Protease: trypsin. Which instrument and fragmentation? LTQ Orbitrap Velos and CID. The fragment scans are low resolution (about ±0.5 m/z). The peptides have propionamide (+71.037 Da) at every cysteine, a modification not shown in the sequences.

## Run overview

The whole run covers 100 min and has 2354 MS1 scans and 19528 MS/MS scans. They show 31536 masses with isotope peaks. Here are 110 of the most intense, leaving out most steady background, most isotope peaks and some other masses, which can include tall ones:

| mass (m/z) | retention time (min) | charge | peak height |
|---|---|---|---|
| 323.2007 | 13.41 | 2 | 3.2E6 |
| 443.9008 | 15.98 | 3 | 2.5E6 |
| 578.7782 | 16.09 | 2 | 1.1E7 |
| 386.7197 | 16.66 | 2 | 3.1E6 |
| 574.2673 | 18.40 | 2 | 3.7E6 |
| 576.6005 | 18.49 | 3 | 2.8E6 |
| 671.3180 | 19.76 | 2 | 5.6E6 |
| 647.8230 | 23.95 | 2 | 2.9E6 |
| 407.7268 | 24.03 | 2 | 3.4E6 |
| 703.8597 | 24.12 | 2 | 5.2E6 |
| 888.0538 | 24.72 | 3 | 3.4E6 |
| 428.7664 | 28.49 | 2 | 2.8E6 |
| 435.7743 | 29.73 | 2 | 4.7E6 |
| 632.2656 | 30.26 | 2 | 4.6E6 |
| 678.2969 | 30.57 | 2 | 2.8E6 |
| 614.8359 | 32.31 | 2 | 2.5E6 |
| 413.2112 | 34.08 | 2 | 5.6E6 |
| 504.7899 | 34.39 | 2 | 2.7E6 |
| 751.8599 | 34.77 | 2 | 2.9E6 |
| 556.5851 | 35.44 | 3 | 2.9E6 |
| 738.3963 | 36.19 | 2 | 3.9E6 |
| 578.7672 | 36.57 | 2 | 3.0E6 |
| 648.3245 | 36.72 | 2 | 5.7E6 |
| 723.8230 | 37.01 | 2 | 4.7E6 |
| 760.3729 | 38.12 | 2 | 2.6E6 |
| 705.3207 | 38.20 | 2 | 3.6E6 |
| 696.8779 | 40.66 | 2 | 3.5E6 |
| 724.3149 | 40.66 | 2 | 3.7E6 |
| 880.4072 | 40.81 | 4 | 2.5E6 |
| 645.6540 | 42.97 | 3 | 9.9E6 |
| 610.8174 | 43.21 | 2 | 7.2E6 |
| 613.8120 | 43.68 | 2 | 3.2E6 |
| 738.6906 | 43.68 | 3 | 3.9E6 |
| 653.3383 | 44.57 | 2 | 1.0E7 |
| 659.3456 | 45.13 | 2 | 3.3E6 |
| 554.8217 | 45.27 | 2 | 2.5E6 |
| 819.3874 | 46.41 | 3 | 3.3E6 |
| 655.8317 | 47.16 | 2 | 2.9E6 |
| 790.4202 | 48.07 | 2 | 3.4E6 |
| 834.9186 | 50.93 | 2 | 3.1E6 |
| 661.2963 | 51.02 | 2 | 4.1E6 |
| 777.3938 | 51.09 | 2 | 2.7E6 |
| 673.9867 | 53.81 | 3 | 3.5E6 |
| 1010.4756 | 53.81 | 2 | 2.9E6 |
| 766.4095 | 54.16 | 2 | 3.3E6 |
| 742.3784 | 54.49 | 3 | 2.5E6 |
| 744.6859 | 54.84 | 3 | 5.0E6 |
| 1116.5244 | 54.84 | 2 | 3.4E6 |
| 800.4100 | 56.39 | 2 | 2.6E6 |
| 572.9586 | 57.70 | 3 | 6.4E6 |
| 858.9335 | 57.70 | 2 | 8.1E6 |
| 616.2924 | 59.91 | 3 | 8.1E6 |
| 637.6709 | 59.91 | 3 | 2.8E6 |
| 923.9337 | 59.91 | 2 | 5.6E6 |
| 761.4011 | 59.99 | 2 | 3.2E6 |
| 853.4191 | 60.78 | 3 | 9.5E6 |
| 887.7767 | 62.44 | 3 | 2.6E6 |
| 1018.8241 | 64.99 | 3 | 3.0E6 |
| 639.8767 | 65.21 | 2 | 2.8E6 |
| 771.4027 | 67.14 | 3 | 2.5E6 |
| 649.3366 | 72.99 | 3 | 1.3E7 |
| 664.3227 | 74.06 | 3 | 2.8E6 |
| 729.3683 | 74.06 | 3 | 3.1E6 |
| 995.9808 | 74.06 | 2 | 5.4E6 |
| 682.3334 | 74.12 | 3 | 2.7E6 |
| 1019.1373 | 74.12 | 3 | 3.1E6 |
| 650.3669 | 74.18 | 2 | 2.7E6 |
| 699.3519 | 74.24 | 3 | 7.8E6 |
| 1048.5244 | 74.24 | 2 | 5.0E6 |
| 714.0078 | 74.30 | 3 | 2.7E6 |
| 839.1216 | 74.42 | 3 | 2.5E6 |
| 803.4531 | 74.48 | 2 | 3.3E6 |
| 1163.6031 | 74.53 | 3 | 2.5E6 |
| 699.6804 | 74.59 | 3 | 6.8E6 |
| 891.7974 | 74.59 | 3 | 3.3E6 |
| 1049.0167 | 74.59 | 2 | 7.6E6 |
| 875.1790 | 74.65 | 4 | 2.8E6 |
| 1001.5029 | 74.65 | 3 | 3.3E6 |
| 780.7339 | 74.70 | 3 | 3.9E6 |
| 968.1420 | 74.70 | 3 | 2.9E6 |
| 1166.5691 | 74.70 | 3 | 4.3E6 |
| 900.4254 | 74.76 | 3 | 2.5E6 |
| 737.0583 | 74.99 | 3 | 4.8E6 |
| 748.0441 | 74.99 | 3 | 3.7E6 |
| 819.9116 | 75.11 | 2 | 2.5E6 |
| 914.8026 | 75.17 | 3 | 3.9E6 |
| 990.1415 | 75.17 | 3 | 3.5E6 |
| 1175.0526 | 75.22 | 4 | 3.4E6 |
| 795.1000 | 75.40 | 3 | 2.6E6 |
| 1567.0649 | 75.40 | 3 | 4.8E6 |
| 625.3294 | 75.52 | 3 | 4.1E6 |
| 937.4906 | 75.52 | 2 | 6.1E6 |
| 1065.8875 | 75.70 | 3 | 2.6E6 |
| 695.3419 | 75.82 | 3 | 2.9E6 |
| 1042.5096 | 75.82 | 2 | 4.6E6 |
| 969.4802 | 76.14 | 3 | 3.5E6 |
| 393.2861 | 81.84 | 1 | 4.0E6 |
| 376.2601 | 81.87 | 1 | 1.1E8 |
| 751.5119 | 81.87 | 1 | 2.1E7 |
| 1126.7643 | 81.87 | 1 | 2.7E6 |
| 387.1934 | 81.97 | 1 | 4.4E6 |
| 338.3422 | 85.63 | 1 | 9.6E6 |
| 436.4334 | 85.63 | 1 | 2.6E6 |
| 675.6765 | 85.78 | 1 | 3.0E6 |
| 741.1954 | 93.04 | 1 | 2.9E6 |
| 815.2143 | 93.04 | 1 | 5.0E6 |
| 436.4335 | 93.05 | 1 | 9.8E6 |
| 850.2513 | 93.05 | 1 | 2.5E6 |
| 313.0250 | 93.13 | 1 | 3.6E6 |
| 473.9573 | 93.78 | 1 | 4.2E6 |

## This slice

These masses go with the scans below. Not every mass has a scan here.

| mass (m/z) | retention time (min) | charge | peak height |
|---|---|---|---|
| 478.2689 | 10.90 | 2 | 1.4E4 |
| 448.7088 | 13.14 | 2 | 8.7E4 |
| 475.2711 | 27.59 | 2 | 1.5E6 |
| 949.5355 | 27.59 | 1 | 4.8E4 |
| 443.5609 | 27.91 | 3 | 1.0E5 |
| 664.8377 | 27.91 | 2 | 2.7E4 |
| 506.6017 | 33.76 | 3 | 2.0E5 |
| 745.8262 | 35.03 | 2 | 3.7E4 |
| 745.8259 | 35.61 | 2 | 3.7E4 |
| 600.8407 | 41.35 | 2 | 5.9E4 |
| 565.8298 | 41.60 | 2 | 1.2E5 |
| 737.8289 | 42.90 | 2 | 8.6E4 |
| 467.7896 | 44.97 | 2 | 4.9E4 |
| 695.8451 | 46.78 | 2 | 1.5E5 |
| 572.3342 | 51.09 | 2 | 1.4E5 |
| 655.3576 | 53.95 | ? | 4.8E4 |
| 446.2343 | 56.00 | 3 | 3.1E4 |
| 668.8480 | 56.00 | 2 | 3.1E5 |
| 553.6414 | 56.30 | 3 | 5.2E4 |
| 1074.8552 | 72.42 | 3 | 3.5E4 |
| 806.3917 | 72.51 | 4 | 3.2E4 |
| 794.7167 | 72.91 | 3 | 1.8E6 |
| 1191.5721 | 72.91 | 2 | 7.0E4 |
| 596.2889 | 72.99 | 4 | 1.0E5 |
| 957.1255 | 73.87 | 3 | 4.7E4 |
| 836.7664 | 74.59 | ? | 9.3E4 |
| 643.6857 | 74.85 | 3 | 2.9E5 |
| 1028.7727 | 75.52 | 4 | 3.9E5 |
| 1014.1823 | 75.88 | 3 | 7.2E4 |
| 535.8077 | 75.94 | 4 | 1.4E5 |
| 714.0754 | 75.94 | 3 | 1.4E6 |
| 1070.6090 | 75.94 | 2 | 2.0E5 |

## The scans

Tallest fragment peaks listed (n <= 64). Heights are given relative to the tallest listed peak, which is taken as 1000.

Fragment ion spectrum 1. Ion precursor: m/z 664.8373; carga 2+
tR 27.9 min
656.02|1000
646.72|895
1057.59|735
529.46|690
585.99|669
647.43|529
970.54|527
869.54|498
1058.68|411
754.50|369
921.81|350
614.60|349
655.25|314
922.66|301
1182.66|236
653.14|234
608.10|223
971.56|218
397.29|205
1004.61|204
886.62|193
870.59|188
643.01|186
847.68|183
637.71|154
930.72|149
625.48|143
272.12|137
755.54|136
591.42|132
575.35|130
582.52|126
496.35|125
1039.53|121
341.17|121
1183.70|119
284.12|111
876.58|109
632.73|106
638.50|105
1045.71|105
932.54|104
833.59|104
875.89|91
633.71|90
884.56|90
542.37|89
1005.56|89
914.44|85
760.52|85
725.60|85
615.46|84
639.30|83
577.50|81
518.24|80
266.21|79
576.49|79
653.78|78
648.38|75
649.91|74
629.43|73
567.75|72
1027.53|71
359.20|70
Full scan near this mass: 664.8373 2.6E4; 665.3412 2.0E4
Identified fragments: 266.21 y(2)-H2O | 272.12 b(3) | 284.12 y(2) | 341.17 b(4)-H2O | 359.20 b(4) | 397.29 y(3) | 496.35 y(4) | 529.46 y(9)²⁺ | 575.35 b(6) | 585.99 y(10)²⁺ | 614.60 y(11)²⁺ | 625.48 y(5) | 656.02 p-H2O²⁺ | 754.50 y(6) | 755.54 y(6)+i | 869.54 y(7) | 870.59 y(7)+i | 914.44 b(9)-H2O | 932.54 b(9) | 970.54 y(8) | 971.56 y(8)+i | 1027.53 b(10)-H2O | 1039.53 y(9)-H2O | 1045.71 b(10) | 1057.59 y(9) | 1058.68 y(9)+i | 1182.66 b(11) | 1183.70 b(11)+i
Best hit: TGLSTDEEVLHK (confidence 99%)

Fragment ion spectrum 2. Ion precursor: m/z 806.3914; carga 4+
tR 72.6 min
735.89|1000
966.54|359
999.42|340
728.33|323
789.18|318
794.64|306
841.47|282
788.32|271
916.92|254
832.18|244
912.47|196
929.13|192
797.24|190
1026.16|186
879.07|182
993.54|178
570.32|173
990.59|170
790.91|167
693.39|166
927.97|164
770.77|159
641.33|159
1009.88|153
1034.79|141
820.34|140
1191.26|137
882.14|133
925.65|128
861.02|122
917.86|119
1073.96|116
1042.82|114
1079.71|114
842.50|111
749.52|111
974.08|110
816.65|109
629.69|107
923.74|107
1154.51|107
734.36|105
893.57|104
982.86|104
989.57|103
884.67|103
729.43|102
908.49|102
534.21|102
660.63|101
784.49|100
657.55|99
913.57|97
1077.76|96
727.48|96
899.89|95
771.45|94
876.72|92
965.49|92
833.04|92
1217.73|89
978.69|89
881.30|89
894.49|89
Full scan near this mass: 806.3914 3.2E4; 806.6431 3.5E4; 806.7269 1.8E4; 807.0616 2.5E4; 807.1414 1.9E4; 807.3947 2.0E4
Identified fragments: 570.32 y(4) | 641.33 y(5) | 693.39 b(14)²⁺ | 728.33 y(6) | 729.43 y(6)+i | 816.65 b(16)²⁺ | 841.47 y(7) | 842.50 y(7)+i | 882.14 b(17)²⁺ | 912.47 y(8) | 913.57 y(8)+i | 925.65 b(18)²⁺ | 990.59 b(10) | 999.42 y(28)³⁺ or b(19)²⁺ | 1034.79 b(20)²⁺ | 1154.51 y(10) | 1191.26 b(23)²⁺
Best hit: LINLAAAEGHPAQVMDMSFANQALSAEFM(+15.99)K as its M+1 isotope (confidence 90%)

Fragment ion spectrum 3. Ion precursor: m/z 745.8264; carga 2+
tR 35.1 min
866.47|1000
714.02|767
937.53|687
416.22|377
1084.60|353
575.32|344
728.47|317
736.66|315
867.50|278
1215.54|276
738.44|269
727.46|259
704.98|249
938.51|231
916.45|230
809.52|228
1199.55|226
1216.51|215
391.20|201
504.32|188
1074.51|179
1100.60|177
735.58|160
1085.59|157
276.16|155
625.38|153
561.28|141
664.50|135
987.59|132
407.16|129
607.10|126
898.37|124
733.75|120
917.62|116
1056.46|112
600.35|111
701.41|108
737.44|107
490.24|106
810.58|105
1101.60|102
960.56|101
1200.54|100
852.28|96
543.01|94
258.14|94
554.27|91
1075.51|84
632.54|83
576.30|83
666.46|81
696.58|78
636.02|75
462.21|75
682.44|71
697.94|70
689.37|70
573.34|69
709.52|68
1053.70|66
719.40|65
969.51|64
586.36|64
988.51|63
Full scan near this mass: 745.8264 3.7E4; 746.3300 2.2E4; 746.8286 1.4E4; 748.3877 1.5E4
Identified fragments: 276.16 y(2) | 391.20 y(3) | 407.16 b(4) | 504.32 y(4) | 543.01 y(10)²⁺ | 554.27 b(5) | 575.32 y(5) | 576.30 y(5)+i | 600.35 y(11)²⁺ | 625.38 b(6) | 636.02 y(12)²⁺ | 664.50 y(13)²⁺ | 682.44 b(7) | 736.66 p-H2O²⁺ | 738.44 y(6) | 809.52 y(7) | 810.58 y(7)+i | 866.47 y(8) | 867.50 y(8)+i | 898.37 b(9)-H2O | 916.45 b(9) | 917.62 b(9)+i | 937.53 y(9) | 938.51 y(9)+i | 969.51 b(10)-H2O | 987.59 b(10) | 988.51 b(10)+i | 1084.60 y(10) | 1085.59 y(10)+i | 1100.60 b(11) | 1101.60 b(11)+i | 1199.55 y(11) | 1200.54 y(11)+i | 1215.54 b(12) | 1216.51 b(12)+i
Best hit: YGADM(+15.99)AGAYALDEK (confidence 99%)

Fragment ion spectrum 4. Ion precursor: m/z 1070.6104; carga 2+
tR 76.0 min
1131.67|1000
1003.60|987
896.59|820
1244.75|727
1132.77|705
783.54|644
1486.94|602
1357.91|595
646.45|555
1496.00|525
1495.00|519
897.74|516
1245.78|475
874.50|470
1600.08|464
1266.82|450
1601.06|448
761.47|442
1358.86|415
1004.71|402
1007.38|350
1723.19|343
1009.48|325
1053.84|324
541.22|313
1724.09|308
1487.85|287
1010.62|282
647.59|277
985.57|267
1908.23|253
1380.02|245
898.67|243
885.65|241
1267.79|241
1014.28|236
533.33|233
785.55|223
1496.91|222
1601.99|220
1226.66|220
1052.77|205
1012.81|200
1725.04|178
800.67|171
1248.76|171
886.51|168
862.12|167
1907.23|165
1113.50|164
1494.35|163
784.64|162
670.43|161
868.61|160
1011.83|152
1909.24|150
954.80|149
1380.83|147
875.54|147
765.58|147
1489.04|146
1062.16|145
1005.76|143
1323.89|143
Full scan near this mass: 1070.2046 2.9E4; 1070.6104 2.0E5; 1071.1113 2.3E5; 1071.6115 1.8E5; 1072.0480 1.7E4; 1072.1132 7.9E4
Identified fragments: 533.33 y(5) | 646.45 y(6) | 647.59 y(6)+i | 670.43 y(12)-H2O²⁺ | 761.47 y(7) | 765.58 b(8)-H2O | 783.54 b(8) | 784.64 b(8)+i | 800.67 y(14)²⁺ | 862.12 b(16)²⁺ | 868.61 a(9) | 874.50 y(8) | 875.54 y(8)+i | 885.65 y(16)²⁺ | 896.59 b(9) | 897.74 b(9)+i | 985.57 y(9)-H2O or y(18)²⁺ | 1003.60 y(9) | 1004.71 y(9)+i | 1014.28 y(19)²⁺ | 1131.67 y(10) | 1132.77 y(10)+i | 1244.75 y(11) | 1245.78 y(11)+i | 1248.76 b(12)-H2O | 1266.82 b(12) | 1267.79 b(12)+i | 1357.91 y(12) | 1358.86 y(12)+i | 1380.02 b(13) | 1380.83 b(13)+i | 1486.94 y(13) | 1487.85 y(13)+i | 1495.00 b(14) | 1496.00 b(14)+i | 1600.08 y(14) | 1601.06 y(14)+i | 1907.23 b(18)
Best hit: IGAEAVLELLKEIDLDALSK (confidence 99%)

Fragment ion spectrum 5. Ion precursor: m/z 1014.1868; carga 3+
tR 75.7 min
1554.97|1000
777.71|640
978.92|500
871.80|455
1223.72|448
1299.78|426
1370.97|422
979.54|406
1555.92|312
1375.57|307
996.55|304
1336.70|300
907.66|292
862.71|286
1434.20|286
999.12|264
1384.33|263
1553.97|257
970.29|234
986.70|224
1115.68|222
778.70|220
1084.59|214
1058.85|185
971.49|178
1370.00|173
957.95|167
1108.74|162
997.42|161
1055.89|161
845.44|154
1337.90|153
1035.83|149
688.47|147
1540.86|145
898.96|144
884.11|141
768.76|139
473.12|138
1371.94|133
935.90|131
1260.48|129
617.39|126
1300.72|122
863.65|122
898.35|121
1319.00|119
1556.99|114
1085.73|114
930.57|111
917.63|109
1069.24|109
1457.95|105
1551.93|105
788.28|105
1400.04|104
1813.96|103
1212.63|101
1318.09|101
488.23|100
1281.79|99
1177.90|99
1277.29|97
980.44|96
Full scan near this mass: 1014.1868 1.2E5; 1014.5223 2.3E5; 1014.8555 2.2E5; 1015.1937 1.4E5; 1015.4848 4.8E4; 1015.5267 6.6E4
Identified fragments: 488.23 y(4) | 617.39 y(5) | 688.47 y(6) | 871.80 y(16)²⁺ | 930.57 y(8) | 935.90 y(17)²⁺ | 978.92 y(18)²⁺ | 1035.83 y(19)²⁺ | 1055.89 b(20)²⁺ | 1084.59 b(10) | 1085.73 b(10)+i | 1212.63 b(23)²⁺ | 1277.29 b(24)²⁺ | 1299.78 b(12) | 1300.72 b(12)+i | 1375.57 b(26)-H2O²⁺ | 1384.33 b(26)²⁺ | 1434.20 b(27)²⁺
Best hit: IGVNLDDMLISQPDTGEQALEIAETLVR (confidence 90%)

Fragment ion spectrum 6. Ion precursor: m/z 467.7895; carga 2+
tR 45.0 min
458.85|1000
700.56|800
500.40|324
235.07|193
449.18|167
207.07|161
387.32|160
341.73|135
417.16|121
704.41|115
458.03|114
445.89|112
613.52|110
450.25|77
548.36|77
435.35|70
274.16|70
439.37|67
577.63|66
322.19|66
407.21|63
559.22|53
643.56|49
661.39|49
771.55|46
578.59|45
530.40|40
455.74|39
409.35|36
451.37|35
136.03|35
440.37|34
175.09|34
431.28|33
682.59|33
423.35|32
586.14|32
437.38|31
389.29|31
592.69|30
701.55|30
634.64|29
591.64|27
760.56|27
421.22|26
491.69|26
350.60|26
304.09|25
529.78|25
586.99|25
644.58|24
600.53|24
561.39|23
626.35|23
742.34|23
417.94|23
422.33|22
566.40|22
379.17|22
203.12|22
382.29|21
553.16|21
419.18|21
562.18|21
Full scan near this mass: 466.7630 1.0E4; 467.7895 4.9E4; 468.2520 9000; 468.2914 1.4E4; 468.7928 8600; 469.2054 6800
Identified fragments: 175.09 y(1) | 207.07 a(2) | 235.07 b(2) | 274.16 y(2) | 304.09 b(3)-H2O | 322.19 b(3) | 341.73 y(6)-H2O²⁺ | 387.32 y(3) | 417.16 b(4)-H2O | 435.35 b(4) | 458.85 p-H2O²⁺ | 500.40 y(4) | 530.40 b(5)-H2O | 548.36 b(5) | 613.52 y(5) | 661.39 b(6) | 682.59 y(6)-H2O | 700.56 y(6) | 701.55 y(6)+i | 760.56 b(7) | 771.55 y(7)
Best hit: YASILLVR (confidence 99%)

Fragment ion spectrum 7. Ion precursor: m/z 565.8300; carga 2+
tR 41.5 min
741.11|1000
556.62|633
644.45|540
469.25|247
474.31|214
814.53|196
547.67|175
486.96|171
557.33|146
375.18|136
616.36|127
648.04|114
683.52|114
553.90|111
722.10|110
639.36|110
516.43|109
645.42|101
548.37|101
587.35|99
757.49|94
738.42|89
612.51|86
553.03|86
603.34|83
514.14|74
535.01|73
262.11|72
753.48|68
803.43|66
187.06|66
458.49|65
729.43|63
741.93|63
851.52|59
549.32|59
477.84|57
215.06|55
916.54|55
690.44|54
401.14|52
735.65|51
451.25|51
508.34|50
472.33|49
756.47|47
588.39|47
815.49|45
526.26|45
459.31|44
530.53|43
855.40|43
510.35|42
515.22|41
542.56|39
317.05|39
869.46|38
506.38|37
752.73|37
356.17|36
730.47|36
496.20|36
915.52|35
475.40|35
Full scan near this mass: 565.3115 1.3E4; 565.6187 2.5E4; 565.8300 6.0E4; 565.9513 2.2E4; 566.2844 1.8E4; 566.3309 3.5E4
Identified fragments: 262.11 y(2) | 317.05 b(4) | 356.17 b(5)-H2O | 375.18 y(3) | 469.25 b(6)-H2O | 474.31 y(4) | 475.40 y(4)+i | 486.96 y(10)²⁺ | 526.26 b(7)-H2O | 556.62 p-H2O²⁺ | 587.35 y(5) | 588.39 y(5)+i | 639.36 b(8)-H2O | 644.45 y(6) | 645.42 y(6)+i | 738.42 b(9)-H2O | 756.47 b(9) | 757.49 y(7) | 814.53 y(8) | 815.49 y(8)+i | 851.52 b(10)-H2O | 869.46 b(10) | 915.52 y(9)
Best hit: TGGTGLGLVISR (confidence 99%)

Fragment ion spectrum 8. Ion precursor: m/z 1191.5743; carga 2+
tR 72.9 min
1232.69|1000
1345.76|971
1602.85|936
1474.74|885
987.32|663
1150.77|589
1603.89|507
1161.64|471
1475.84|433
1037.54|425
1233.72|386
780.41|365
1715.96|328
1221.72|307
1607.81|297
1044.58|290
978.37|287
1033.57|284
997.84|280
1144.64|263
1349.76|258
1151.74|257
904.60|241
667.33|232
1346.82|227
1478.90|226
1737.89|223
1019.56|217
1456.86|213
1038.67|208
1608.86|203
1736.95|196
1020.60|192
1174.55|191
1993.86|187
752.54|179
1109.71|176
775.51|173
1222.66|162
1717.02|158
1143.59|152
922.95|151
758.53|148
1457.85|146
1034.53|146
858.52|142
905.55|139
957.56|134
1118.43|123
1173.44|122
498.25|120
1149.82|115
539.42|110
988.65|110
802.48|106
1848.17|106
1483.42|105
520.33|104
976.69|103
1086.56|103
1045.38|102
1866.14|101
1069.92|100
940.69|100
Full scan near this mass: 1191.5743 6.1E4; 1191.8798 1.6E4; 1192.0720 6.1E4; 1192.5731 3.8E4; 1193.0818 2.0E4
Identified fragments: 539.42 b(4) | 667.33 b(5) | 752.54 a(6) | 758.53 y(6)-NH3 | 775.51 y(6) | 780.41 b(6) | 858.52 y(14)²⁺ | 904.60 y(7) | 905.55 y(7)+i | 987.32 y(16)²⁺ | 1019.56 b(8)-H2O | 1033.57 y(8) | 1034.53 y(8)+i | 1037.54 b(8) | 1038.67 b(8)+i | 1044.58 y(17)²⁺ | 1143.59 y(9)-H2O | 1144.64 y(9)-NH3 | 1150.77 b(9) | 1151.74 b(9)+i | 1161.64 y(9) | 1221.72 b(10) | 1222.66 b(10)+i | 1232.69 y(10) | 1233.72 y(10)+i | 1345.76 y(11) | 1346.82 y(11)+i | 1349.76 b(11) | 1456.86 y(12)-H2O | 1457.85 y(12)-H2O+i | 1474.74 y(12) | 1475.84 y(12)+i | 1478.90 b(12) | 1602.85 y(13) | 1603.89 y(13)+i | 1607.81 b(13) | 1608.86 b(13)+i | 1715.96 y(14) | 1717.02 y(14)+i | 1736.95 b(14) | 1737.89 b(14)+i | 1993.86 b(16)
Best hit: FFDEQIKELAQEEEQEIEK (confidence 99%)

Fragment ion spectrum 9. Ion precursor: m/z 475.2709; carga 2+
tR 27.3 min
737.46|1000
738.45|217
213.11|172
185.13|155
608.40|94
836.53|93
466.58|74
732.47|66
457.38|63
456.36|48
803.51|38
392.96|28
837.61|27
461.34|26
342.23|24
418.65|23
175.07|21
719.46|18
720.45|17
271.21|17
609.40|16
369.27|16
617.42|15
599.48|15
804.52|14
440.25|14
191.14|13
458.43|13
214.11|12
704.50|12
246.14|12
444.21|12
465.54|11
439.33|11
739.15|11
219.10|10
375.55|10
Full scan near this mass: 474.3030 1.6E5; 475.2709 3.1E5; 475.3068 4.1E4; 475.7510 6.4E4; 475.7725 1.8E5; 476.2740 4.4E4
Identified fragments: 185.13 a(2) | 213.11 b(2) | 342.23 b(3) | 418.65 y(7)²⁺ | 608.40 y(5) | 609.40 y(5)+i | 737.46 y(6) | 738.45 y(6)+i | 803.51 b(7) | 804.52 b(7)+i | 836.53 y(7) | 837.61 y(7)+i
Best hit: IVEQSFVK (confidence 99%)

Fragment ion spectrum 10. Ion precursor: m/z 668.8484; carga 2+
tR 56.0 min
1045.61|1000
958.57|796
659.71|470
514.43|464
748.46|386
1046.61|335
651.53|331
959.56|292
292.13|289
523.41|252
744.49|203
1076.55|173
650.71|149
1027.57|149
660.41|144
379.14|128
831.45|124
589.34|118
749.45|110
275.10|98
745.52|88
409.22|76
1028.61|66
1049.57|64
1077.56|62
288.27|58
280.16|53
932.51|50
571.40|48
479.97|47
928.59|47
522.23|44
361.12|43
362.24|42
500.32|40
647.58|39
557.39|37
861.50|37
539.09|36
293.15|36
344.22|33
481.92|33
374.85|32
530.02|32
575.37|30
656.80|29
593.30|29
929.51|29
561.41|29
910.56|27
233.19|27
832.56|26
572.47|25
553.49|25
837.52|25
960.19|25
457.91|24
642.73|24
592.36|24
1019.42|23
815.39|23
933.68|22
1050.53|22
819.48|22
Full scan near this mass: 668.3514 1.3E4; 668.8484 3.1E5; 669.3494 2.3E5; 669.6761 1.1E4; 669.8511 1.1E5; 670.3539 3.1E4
Identified fragments: 275.10 b(2)-NH3 | 292.13 b(2) | 361.12 b(3)-H2O | 374.85 y(6)²⁺ | 379.14 b(3) | 409.22 y(3) | 514.43 y(9)-H2O²⁺ | 522.23 y(4) | 523.41 y(9)²⁺ | 571.40 b(5)-H2O | 589.34 b(5) | 651.53 y(5) | 659.71 p-H2O²⁺ | 748.46 y(6) | 749.45 y(6)+i | 815.39 b(7) | 861.50 y(7) | 910.56 b(8)-H2O | 928.59 b(8) | 929.51 b(8)+i | 958.57 y(8) | 959.56 y(8)+i | 1027.57 y(9)-H2O | 1045.61 y(9) | 1046.61 y(9)+i
Best hit: YQSPLPEISFR (confidence 99%)

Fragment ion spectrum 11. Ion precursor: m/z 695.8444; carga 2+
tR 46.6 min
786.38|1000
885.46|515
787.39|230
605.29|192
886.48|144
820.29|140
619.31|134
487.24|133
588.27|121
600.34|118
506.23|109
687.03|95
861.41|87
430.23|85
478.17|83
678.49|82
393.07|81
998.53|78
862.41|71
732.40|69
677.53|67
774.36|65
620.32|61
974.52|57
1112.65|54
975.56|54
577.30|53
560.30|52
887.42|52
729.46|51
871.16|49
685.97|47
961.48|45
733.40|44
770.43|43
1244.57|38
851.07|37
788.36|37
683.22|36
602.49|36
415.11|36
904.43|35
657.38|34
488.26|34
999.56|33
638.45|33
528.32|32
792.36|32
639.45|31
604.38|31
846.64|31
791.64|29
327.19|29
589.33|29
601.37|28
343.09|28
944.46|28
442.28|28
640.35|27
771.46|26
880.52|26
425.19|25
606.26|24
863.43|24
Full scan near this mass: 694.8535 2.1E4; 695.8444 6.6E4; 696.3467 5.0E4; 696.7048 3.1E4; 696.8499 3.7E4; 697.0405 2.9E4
Identified fragments: 393.07 b(3) | 430.23 y(4) | 478.17 a(4) | 487.24 y(5) | 506.23 b(4) | 577.30 a(5) | 588.27 b(5)-NH3 | 589.33 b(5)-NH3+i | 600.34 y(6) | 601.37 y(6)+i | 605.29 b(5) | 606.26 b(5)+i | 687.03 p-H2O²⁺ | 729.46 y(7) | 774.36 b(7)-NH3 | 786.38 y(8) | 787.39 y(8)+i | 885.46 y(9) | 886.48 y(9)+i | 904.43 b(8) | 944.46 b(9)-NH3 | 961.48 b(9) | 998.53 y(10) | 999.56 y(10)+i | 1112.65 y(11) | 1244.57 b(12)
Best hit: YDNLVGELGGPEK (confidence 99%)

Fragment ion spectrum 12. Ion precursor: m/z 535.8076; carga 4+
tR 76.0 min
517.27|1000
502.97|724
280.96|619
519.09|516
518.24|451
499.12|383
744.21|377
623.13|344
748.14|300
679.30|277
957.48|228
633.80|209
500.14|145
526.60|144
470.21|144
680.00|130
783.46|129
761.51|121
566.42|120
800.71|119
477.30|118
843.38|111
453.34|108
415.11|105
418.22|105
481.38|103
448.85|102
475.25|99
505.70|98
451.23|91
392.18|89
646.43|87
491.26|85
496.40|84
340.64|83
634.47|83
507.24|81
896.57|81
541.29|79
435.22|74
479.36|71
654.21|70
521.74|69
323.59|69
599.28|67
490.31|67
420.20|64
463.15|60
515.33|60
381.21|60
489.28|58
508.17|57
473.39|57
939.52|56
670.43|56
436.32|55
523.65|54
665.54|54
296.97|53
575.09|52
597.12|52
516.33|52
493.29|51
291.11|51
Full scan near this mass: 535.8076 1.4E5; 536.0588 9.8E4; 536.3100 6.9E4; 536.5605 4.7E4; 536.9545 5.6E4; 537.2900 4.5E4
The same neutral mass as scan 4, in a different charge state and at about the same time. Shared peaks include that scan's b(8), b(9), y(6), y(7) and y(14)²⁺.
Identified fragments: 381.21 y(7)²⁺ | 418.22 y(4) | 496.40 b(10)-H2O²⁺ or y(13)³⁺ | 505.70 b(10)²⁺ | 515.33 y(5)-H2O | 541.29 b(6) | 566.42 y(10)²⁺ | 623.13 y(11)²⁺ | 633.80 b(12)²⁺ or y(17)³⁺ | 646.43 y(6) | 679.30 y(12)²⁺ | 744.21 y(13)²⁺ | 748.14 b(14)²⁺ | 761.51 y(7) | 783.46 b(8) | 800.71 y(14)²⁺ | 896.57 b(9)
Best hit: IGAEAVLELLKEIDLDALSK (confidence 90%)

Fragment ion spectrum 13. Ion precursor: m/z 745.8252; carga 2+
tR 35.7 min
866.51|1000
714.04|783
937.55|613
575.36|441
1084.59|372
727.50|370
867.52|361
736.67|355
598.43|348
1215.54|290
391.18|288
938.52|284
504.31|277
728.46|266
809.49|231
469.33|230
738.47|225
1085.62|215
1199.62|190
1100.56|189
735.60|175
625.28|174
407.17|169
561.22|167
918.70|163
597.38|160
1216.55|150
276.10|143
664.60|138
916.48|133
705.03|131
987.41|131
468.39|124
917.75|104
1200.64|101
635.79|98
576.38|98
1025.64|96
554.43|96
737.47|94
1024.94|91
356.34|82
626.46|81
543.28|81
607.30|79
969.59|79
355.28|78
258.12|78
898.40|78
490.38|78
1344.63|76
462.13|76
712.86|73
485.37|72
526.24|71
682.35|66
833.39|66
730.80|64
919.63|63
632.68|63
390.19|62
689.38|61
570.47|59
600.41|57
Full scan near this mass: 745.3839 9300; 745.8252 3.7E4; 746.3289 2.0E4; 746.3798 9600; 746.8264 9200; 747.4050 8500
Same precursor as scan 3. The peaks in common include scan 3's y(7), y(8), y(9), y(10), y(11), y(11)²⁺, y(12)²⁺ and y(13)²⁺.
Identified fragments: 276.10 y(2) | 390.19 b(4)-NH3 | 391.18 y(3) | 407.17 b(4) | 469.33 y(9)²⁺ | 504.31 y(4) | 526.24 a(5) | 575.36 y(5) | 576.38 y(5)+i | 597.38 a(6) | 600.41 y(11)²⁺ | 607.30 b(6)-H2O | 625.28 b(6) | 626.46 b(6)+i | 635.79 y(12)²⁺ | 664.60 y(13)²⁺ | 682.35 b(7) | 736.67 p-H2O²⁺ | 738.47 y(6) | 809.49 y(7) | 866.51 y(8) | 867.52 y(8)+i | 898.40 b(9)-H2O | 916.48 b(9) | 937.55 y(9) | 938.52 y(9)+i | 969.59 b(10)-H2O | 987.41 b(10) | 1084.59 y(10) | 1085.62 y(10)+i | 1100.56 b(11) | 1199.62 y(11) | 1200.64 y(11)+i | 1215.54 b(12) | 1216.55 b(12)+i | 1344.63 b(13)
Best hit: YGADM(+15.99)AGAYALDEK (confidence 99%)

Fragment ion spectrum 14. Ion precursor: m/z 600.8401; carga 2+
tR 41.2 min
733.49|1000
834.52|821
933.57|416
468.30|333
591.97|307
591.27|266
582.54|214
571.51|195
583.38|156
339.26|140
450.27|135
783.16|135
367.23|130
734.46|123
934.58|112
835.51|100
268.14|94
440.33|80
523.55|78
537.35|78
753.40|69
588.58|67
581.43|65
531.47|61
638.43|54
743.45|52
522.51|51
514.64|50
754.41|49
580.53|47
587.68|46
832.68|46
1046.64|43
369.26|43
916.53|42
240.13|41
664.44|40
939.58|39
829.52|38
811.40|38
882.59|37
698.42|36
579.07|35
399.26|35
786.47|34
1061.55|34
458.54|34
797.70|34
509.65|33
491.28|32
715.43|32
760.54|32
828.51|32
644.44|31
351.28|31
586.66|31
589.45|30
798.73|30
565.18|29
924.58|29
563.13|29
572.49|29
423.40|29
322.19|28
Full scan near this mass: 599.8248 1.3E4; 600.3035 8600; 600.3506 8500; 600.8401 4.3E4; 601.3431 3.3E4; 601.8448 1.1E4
Identified fragments: 240.13 a(3) | 268.14 b(3) | 322.19 y(2) | 339.26 a(4) | 367.23 b(4) or y(7)²⁺ | 440.33 a(5) | 450.27 b(5)-H2O | 468.30 b(5) | 537.35 y(5) | 591.97 p-H2O²⁺ | 664.44 b(7) | 715.43 y(7)-H2O | 733.49 y(7) | 734.46 y(7)+i | 834.52 y(8) | 835.51 y(8)+i | 916.53 y(9)-NH3 | 933.57 y(9) | 934.58 y(9)+i | 1046.64 y(10)
Best hit: GPIVTPVGTGFR (confidence 99%)

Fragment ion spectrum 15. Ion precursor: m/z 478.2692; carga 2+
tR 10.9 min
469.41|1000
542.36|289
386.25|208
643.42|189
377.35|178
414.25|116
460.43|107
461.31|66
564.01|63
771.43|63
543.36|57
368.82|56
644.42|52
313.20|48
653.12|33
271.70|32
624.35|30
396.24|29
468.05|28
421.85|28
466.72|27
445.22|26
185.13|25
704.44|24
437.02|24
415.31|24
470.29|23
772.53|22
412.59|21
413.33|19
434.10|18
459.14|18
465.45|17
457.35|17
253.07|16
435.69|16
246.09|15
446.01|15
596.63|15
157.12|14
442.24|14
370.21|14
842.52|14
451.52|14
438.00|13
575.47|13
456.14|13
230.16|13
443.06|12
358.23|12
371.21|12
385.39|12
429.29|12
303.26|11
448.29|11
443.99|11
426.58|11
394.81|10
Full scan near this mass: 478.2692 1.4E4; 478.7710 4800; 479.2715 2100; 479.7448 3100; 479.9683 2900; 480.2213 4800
Identified fragments: 185.13 b(2) | 271.70 y(5)²⁺ | 313.20 b(3) | 377.35 y(7)-H2O²⁺ | 386.25 y(7)²⁺ or a(4) | 396.24 b(4)-H2O | 414.25 b(4) | 415.31 b(4)+i | 421.85 y(8)²⁺ | 445.22 y(4) | 469.41 p-H2O²⁺ | 542.36 y(5) | 543.36 y(5)+i | 643.42 y(6) | 644.42 y(6)+i | 771.43 y(7) | 772.53 y(7)+i
Best hit: IAQTPAAQR (confidence 99%)

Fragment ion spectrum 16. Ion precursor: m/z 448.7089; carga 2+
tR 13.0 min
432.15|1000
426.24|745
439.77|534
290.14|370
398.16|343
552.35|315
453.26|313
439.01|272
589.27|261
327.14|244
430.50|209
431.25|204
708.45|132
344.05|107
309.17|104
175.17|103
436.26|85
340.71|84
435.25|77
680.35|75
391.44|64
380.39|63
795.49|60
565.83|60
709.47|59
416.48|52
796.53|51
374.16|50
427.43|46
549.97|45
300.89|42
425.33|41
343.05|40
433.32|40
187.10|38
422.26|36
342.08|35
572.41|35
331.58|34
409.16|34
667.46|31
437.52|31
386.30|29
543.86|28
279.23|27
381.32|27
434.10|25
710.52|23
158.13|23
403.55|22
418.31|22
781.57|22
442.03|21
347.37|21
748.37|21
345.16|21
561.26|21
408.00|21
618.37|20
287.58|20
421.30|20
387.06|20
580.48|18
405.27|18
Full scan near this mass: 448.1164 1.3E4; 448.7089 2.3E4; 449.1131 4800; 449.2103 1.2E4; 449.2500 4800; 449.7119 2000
Identified fragments: 158.13 y(1)-NH3 | 175.17 y(1) | 290.14 y(2) | 327.14 b(3)-H2O | 340.71 y(5)²⁺ | 426.24 b(4)-H2O | 427.43 b(4)-H2O+i | 435.25 y(3)-H2O | 436.26 y(3)-NH3 | 439.77 p-H2O²⁺ | 453.26 y(3) | 552.35 y(4) | 589.27 b(5)-H2O | 680.35 y(5)
Best hit: ESQVYDR (confidence 98%)

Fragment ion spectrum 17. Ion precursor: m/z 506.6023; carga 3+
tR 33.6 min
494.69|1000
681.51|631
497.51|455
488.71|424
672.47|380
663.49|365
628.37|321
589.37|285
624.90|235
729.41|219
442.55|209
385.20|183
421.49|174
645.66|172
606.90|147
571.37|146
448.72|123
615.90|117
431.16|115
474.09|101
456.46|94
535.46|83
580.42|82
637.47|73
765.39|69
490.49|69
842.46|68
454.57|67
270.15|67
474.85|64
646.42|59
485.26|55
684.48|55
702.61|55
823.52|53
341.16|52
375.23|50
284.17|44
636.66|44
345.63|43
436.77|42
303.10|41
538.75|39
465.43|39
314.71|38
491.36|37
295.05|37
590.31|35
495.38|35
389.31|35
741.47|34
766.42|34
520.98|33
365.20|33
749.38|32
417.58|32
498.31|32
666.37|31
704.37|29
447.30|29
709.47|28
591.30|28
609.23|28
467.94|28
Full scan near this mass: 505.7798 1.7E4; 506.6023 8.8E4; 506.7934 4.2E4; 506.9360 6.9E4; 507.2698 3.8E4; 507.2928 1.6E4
Identified fragments: none made
Best hit: none found

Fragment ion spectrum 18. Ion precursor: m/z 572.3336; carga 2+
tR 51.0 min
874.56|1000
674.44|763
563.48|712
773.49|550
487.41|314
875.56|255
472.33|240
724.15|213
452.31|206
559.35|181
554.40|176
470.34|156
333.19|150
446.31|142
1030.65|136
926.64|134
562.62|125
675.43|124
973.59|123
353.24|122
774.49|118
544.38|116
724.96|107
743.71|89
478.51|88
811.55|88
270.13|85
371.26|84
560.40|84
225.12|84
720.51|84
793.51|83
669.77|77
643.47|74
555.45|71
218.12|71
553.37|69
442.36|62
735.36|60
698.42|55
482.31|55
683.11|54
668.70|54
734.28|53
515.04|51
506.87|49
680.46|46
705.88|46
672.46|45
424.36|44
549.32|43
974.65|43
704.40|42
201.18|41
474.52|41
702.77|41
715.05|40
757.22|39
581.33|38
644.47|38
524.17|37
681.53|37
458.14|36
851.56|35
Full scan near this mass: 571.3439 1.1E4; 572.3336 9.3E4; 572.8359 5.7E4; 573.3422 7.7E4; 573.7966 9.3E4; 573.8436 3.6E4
Identified fragments: 201.18 y(2)-NH3 | 218.12 y(2) | 270.13 b(3) | 333.19 y(3) | 353.24 b(4)-H2O | 371.26 b(4) | 442.36 a(5) | 446.31 y(4) | 452.31 b(5)-H2O | 470.34 b(5) | 478.51 y(9)-H2O²⁺ | 487.41 y(9)²⁺ | 559.35 y(5) | 560.40 y(5)+i | 563.48 p-H2O²⁺ | 674.44 y(6) | 675.43 y(6)+i | 680.46 b(7)-H2O | 698.42 b(7) | 773.49 y(7) | 774.49 y(7)+i | 793.51 b(8)-H2O | 811.55 b(8) | 874.56 y(8) | 875.56 y(8)+i | 926.64 b(9) | 973.59 y(9) | 974.65 y(9)+i | 1030.65 y(10)
Best hit: LGVTVDIIDAK (confidence 99%)

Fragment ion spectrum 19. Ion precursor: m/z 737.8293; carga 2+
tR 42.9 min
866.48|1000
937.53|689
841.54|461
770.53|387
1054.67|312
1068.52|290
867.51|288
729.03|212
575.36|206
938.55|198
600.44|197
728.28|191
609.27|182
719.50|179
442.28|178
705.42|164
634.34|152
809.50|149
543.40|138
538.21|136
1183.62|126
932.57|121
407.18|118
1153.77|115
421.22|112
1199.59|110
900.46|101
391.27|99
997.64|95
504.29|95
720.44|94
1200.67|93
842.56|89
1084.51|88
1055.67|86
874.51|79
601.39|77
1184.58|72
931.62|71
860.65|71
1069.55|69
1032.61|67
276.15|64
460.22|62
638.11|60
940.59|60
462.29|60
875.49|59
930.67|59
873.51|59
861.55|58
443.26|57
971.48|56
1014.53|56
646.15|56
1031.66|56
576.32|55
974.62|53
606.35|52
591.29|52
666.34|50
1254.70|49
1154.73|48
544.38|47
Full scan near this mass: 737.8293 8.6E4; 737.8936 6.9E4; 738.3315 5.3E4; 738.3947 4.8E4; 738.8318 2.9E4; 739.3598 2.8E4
Relative to scan 13, this peptide measures about 15.99 Da lighter. The peaks in common include that scan's b(4), y(2), y(3), y(4), y(5), y(7), y(8) and y(9). Moved by the same mass: that scan's b(6) to 609.27, b(7) to 666.34, b(9) to 900.46, b(10) to 971.48, b(11) to 1084.51.
Identified fragments: 276.15 y(2) | 391.27 y(3) | 407.18 b(4) | 504.29 y(4) | 538.21 b(5) | 575.36 y(5) | 576.32 y(5)+i | 591.29 b(6)-H2O | 609.27 b(6) | 666.34 b(7) | 729.03 p-H2O²⁺ | 809.50 y(7) | 866.48 y(8) | 867.51 y(8)+i | 900.46 b(9) | 937.53 y(9) | 938.55 y(9)+i | 971.48 b(10) | 1068.52 y(10) | 1069.55 y(10)+i | 1084.51 b(11) | 1183.62 y(11) | 1184.58 y(11)+i | 1199.59 b(12) | 1200.67 b(12)+i | 1254.70 y(12)
Best hit: YGADMAGAYALDEK (confidence 99%)

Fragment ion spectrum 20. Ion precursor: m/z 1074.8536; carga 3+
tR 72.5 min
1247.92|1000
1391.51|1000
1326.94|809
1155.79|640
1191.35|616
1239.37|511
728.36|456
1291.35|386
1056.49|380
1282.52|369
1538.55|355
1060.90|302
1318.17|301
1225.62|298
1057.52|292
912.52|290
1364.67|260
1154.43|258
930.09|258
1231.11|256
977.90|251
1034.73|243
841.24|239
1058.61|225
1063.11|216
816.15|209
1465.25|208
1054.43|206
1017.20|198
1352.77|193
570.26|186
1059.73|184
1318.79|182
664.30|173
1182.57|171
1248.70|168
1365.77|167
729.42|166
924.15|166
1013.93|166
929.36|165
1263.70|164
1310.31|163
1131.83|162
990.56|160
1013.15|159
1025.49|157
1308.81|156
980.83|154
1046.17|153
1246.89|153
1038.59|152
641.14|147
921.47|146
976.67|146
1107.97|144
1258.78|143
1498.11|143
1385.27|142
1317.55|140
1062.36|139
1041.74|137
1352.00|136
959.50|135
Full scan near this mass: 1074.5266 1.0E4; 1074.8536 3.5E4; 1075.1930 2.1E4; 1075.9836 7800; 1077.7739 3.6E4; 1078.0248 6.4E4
Identified fragments: 570.26 y(4) | 728.36 y(6) | 729.42 y(6)+i | 912.52 y(8) | 990.56 b(10) | 1025.49 b(20)-H2O²⁺ | 1034.73 b(20)²⁺ | 1154.43 y(10) | 1155.79 b(22)²⁺ | 1191.35 b(23)²⁺ | 1225.62 y(11) | 1247.92 b(24)²⁺ | 1291.35 b(25)²⁺ | 1326.94 b(26)²⁺ | 1391.51 b(27)²⁺ | 1498.11 y(28)²⁺ | 1538.55 b(29)²⁺
Best hit: LINLAAAEGHPAQVMDMSFANQALSAEFM(+15.99)K as its M+1 isotope (confidence 90%)

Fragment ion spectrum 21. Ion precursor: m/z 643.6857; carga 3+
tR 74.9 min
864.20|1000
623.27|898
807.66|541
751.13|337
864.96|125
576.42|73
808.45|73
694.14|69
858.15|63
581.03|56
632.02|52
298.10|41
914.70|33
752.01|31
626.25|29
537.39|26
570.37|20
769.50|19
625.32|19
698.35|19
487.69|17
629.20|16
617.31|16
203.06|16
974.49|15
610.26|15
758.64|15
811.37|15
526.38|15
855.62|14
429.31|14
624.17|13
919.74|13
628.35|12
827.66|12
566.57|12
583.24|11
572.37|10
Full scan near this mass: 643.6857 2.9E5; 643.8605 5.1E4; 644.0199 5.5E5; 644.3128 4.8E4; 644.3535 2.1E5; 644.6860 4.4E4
Identified fragments: 298.10 b(3)-H2O | 537.39 y(8)²⁺ | 570.37 y(4) | 576.42 y(14)³⁺ | 581.03 y(9)²⁺ | 694.14 y(11)²⁺ | 751.13 y(12)²⁺ | 807.66 y(13)²⁺ | 864.20 y(14)²⁺ | 914.70 y(15)²⁺
Best hit: TTILNLLSVYIQEHER (confidence 99%)

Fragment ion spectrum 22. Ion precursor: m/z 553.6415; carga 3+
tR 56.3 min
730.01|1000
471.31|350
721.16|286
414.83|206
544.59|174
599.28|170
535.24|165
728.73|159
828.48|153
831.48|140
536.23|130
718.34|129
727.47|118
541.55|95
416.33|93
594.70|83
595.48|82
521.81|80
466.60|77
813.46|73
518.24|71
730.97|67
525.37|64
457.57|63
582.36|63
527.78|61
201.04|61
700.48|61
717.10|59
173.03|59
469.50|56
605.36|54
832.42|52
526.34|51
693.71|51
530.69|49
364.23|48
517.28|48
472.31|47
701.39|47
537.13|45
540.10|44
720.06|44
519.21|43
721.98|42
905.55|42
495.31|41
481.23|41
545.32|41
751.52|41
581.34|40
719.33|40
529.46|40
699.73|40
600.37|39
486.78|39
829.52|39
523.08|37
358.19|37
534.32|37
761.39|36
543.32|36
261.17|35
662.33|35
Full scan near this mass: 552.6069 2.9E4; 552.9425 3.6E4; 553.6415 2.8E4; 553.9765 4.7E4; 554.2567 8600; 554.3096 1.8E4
Identified fragments: 173.03 b(2) | 535.24 y(9)-NH3²⁺ or y(9)-H2O²⁺ | 727.47 y(6)
Best hit: ATVTSLDPFEKPVVR (confidence 45%); else other (confidence 55%)

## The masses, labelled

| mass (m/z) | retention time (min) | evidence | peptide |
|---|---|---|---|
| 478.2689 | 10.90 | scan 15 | IAQTPAAQR |
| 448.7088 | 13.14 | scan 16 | ESQVYDR |
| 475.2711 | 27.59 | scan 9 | IVEQSFVK |
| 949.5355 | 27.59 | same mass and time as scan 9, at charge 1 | IVEQSFVK |
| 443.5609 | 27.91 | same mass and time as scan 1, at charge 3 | TGLSTDEEVLHK |
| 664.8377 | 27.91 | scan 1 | TGLSTDEEVLHK |
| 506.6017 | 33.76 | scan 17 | unassigned |
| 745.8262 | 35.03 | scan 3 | YGADM(+15.99)AGAYALDEK |
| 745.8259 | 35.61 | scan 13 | YGADM(+15.99)AGAYALDEK |
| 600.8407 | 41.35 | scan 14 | GPIVTPVGTGFR |
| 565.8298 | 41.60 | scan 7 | TGGTGLGLVISR |
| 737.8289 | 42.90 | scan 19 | YGADMAGAYALDEK |
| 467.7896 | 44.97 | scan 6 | YASILLVR |
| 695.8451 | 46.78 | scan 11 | YDNLVGELGGPEK |
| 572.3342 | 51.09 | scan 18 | LGVTVDIIDAK |
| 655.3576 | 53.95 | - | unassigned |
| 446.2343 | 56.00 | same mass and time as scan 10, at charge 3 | YQSPLPEISFR |
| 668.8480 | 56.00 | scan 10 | YQSPLPEISFR |
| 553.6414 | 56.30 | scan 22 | ATVTSLDPFEKPVVR (only a guess) |
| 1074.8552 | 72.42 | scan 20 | LINLAAAEGHPAQVMDMSFANQALSAEFM(+15.99)K as its M+1 isotope |
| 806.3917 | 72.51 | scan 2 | LINLAAAEGHPAQVMDMSFANQALSAEFM(+15.99)K as its M+1 isotope |
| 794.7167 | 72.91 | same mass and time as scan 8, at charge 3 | FFDEQIKELAQEEEQEIEK |
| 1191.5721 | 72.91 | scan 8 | FFDEQIKELAQEEEQEIEK |
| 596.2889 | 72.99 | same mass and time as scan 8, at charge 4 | FFDEQIKELAQEEEQEIEK |
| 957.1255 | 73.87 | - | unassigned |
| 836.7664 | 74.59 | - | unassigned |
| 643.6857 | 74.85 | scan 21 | TTILNLLSVYIQEHER |
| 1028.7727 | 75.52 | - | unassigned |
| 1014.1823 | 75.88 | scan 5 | IGVNLDDMLISQPDTGEQALEIAETLVR |
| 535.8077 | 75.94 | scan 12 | IGAEAVLELLKEIDLDALSK |
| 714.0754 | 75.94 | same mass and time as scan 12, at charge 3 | IGAEAVLELLKEIDLDALSK |
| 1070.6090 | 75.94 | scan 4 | IGAEAVLELLKEIDLDALSK |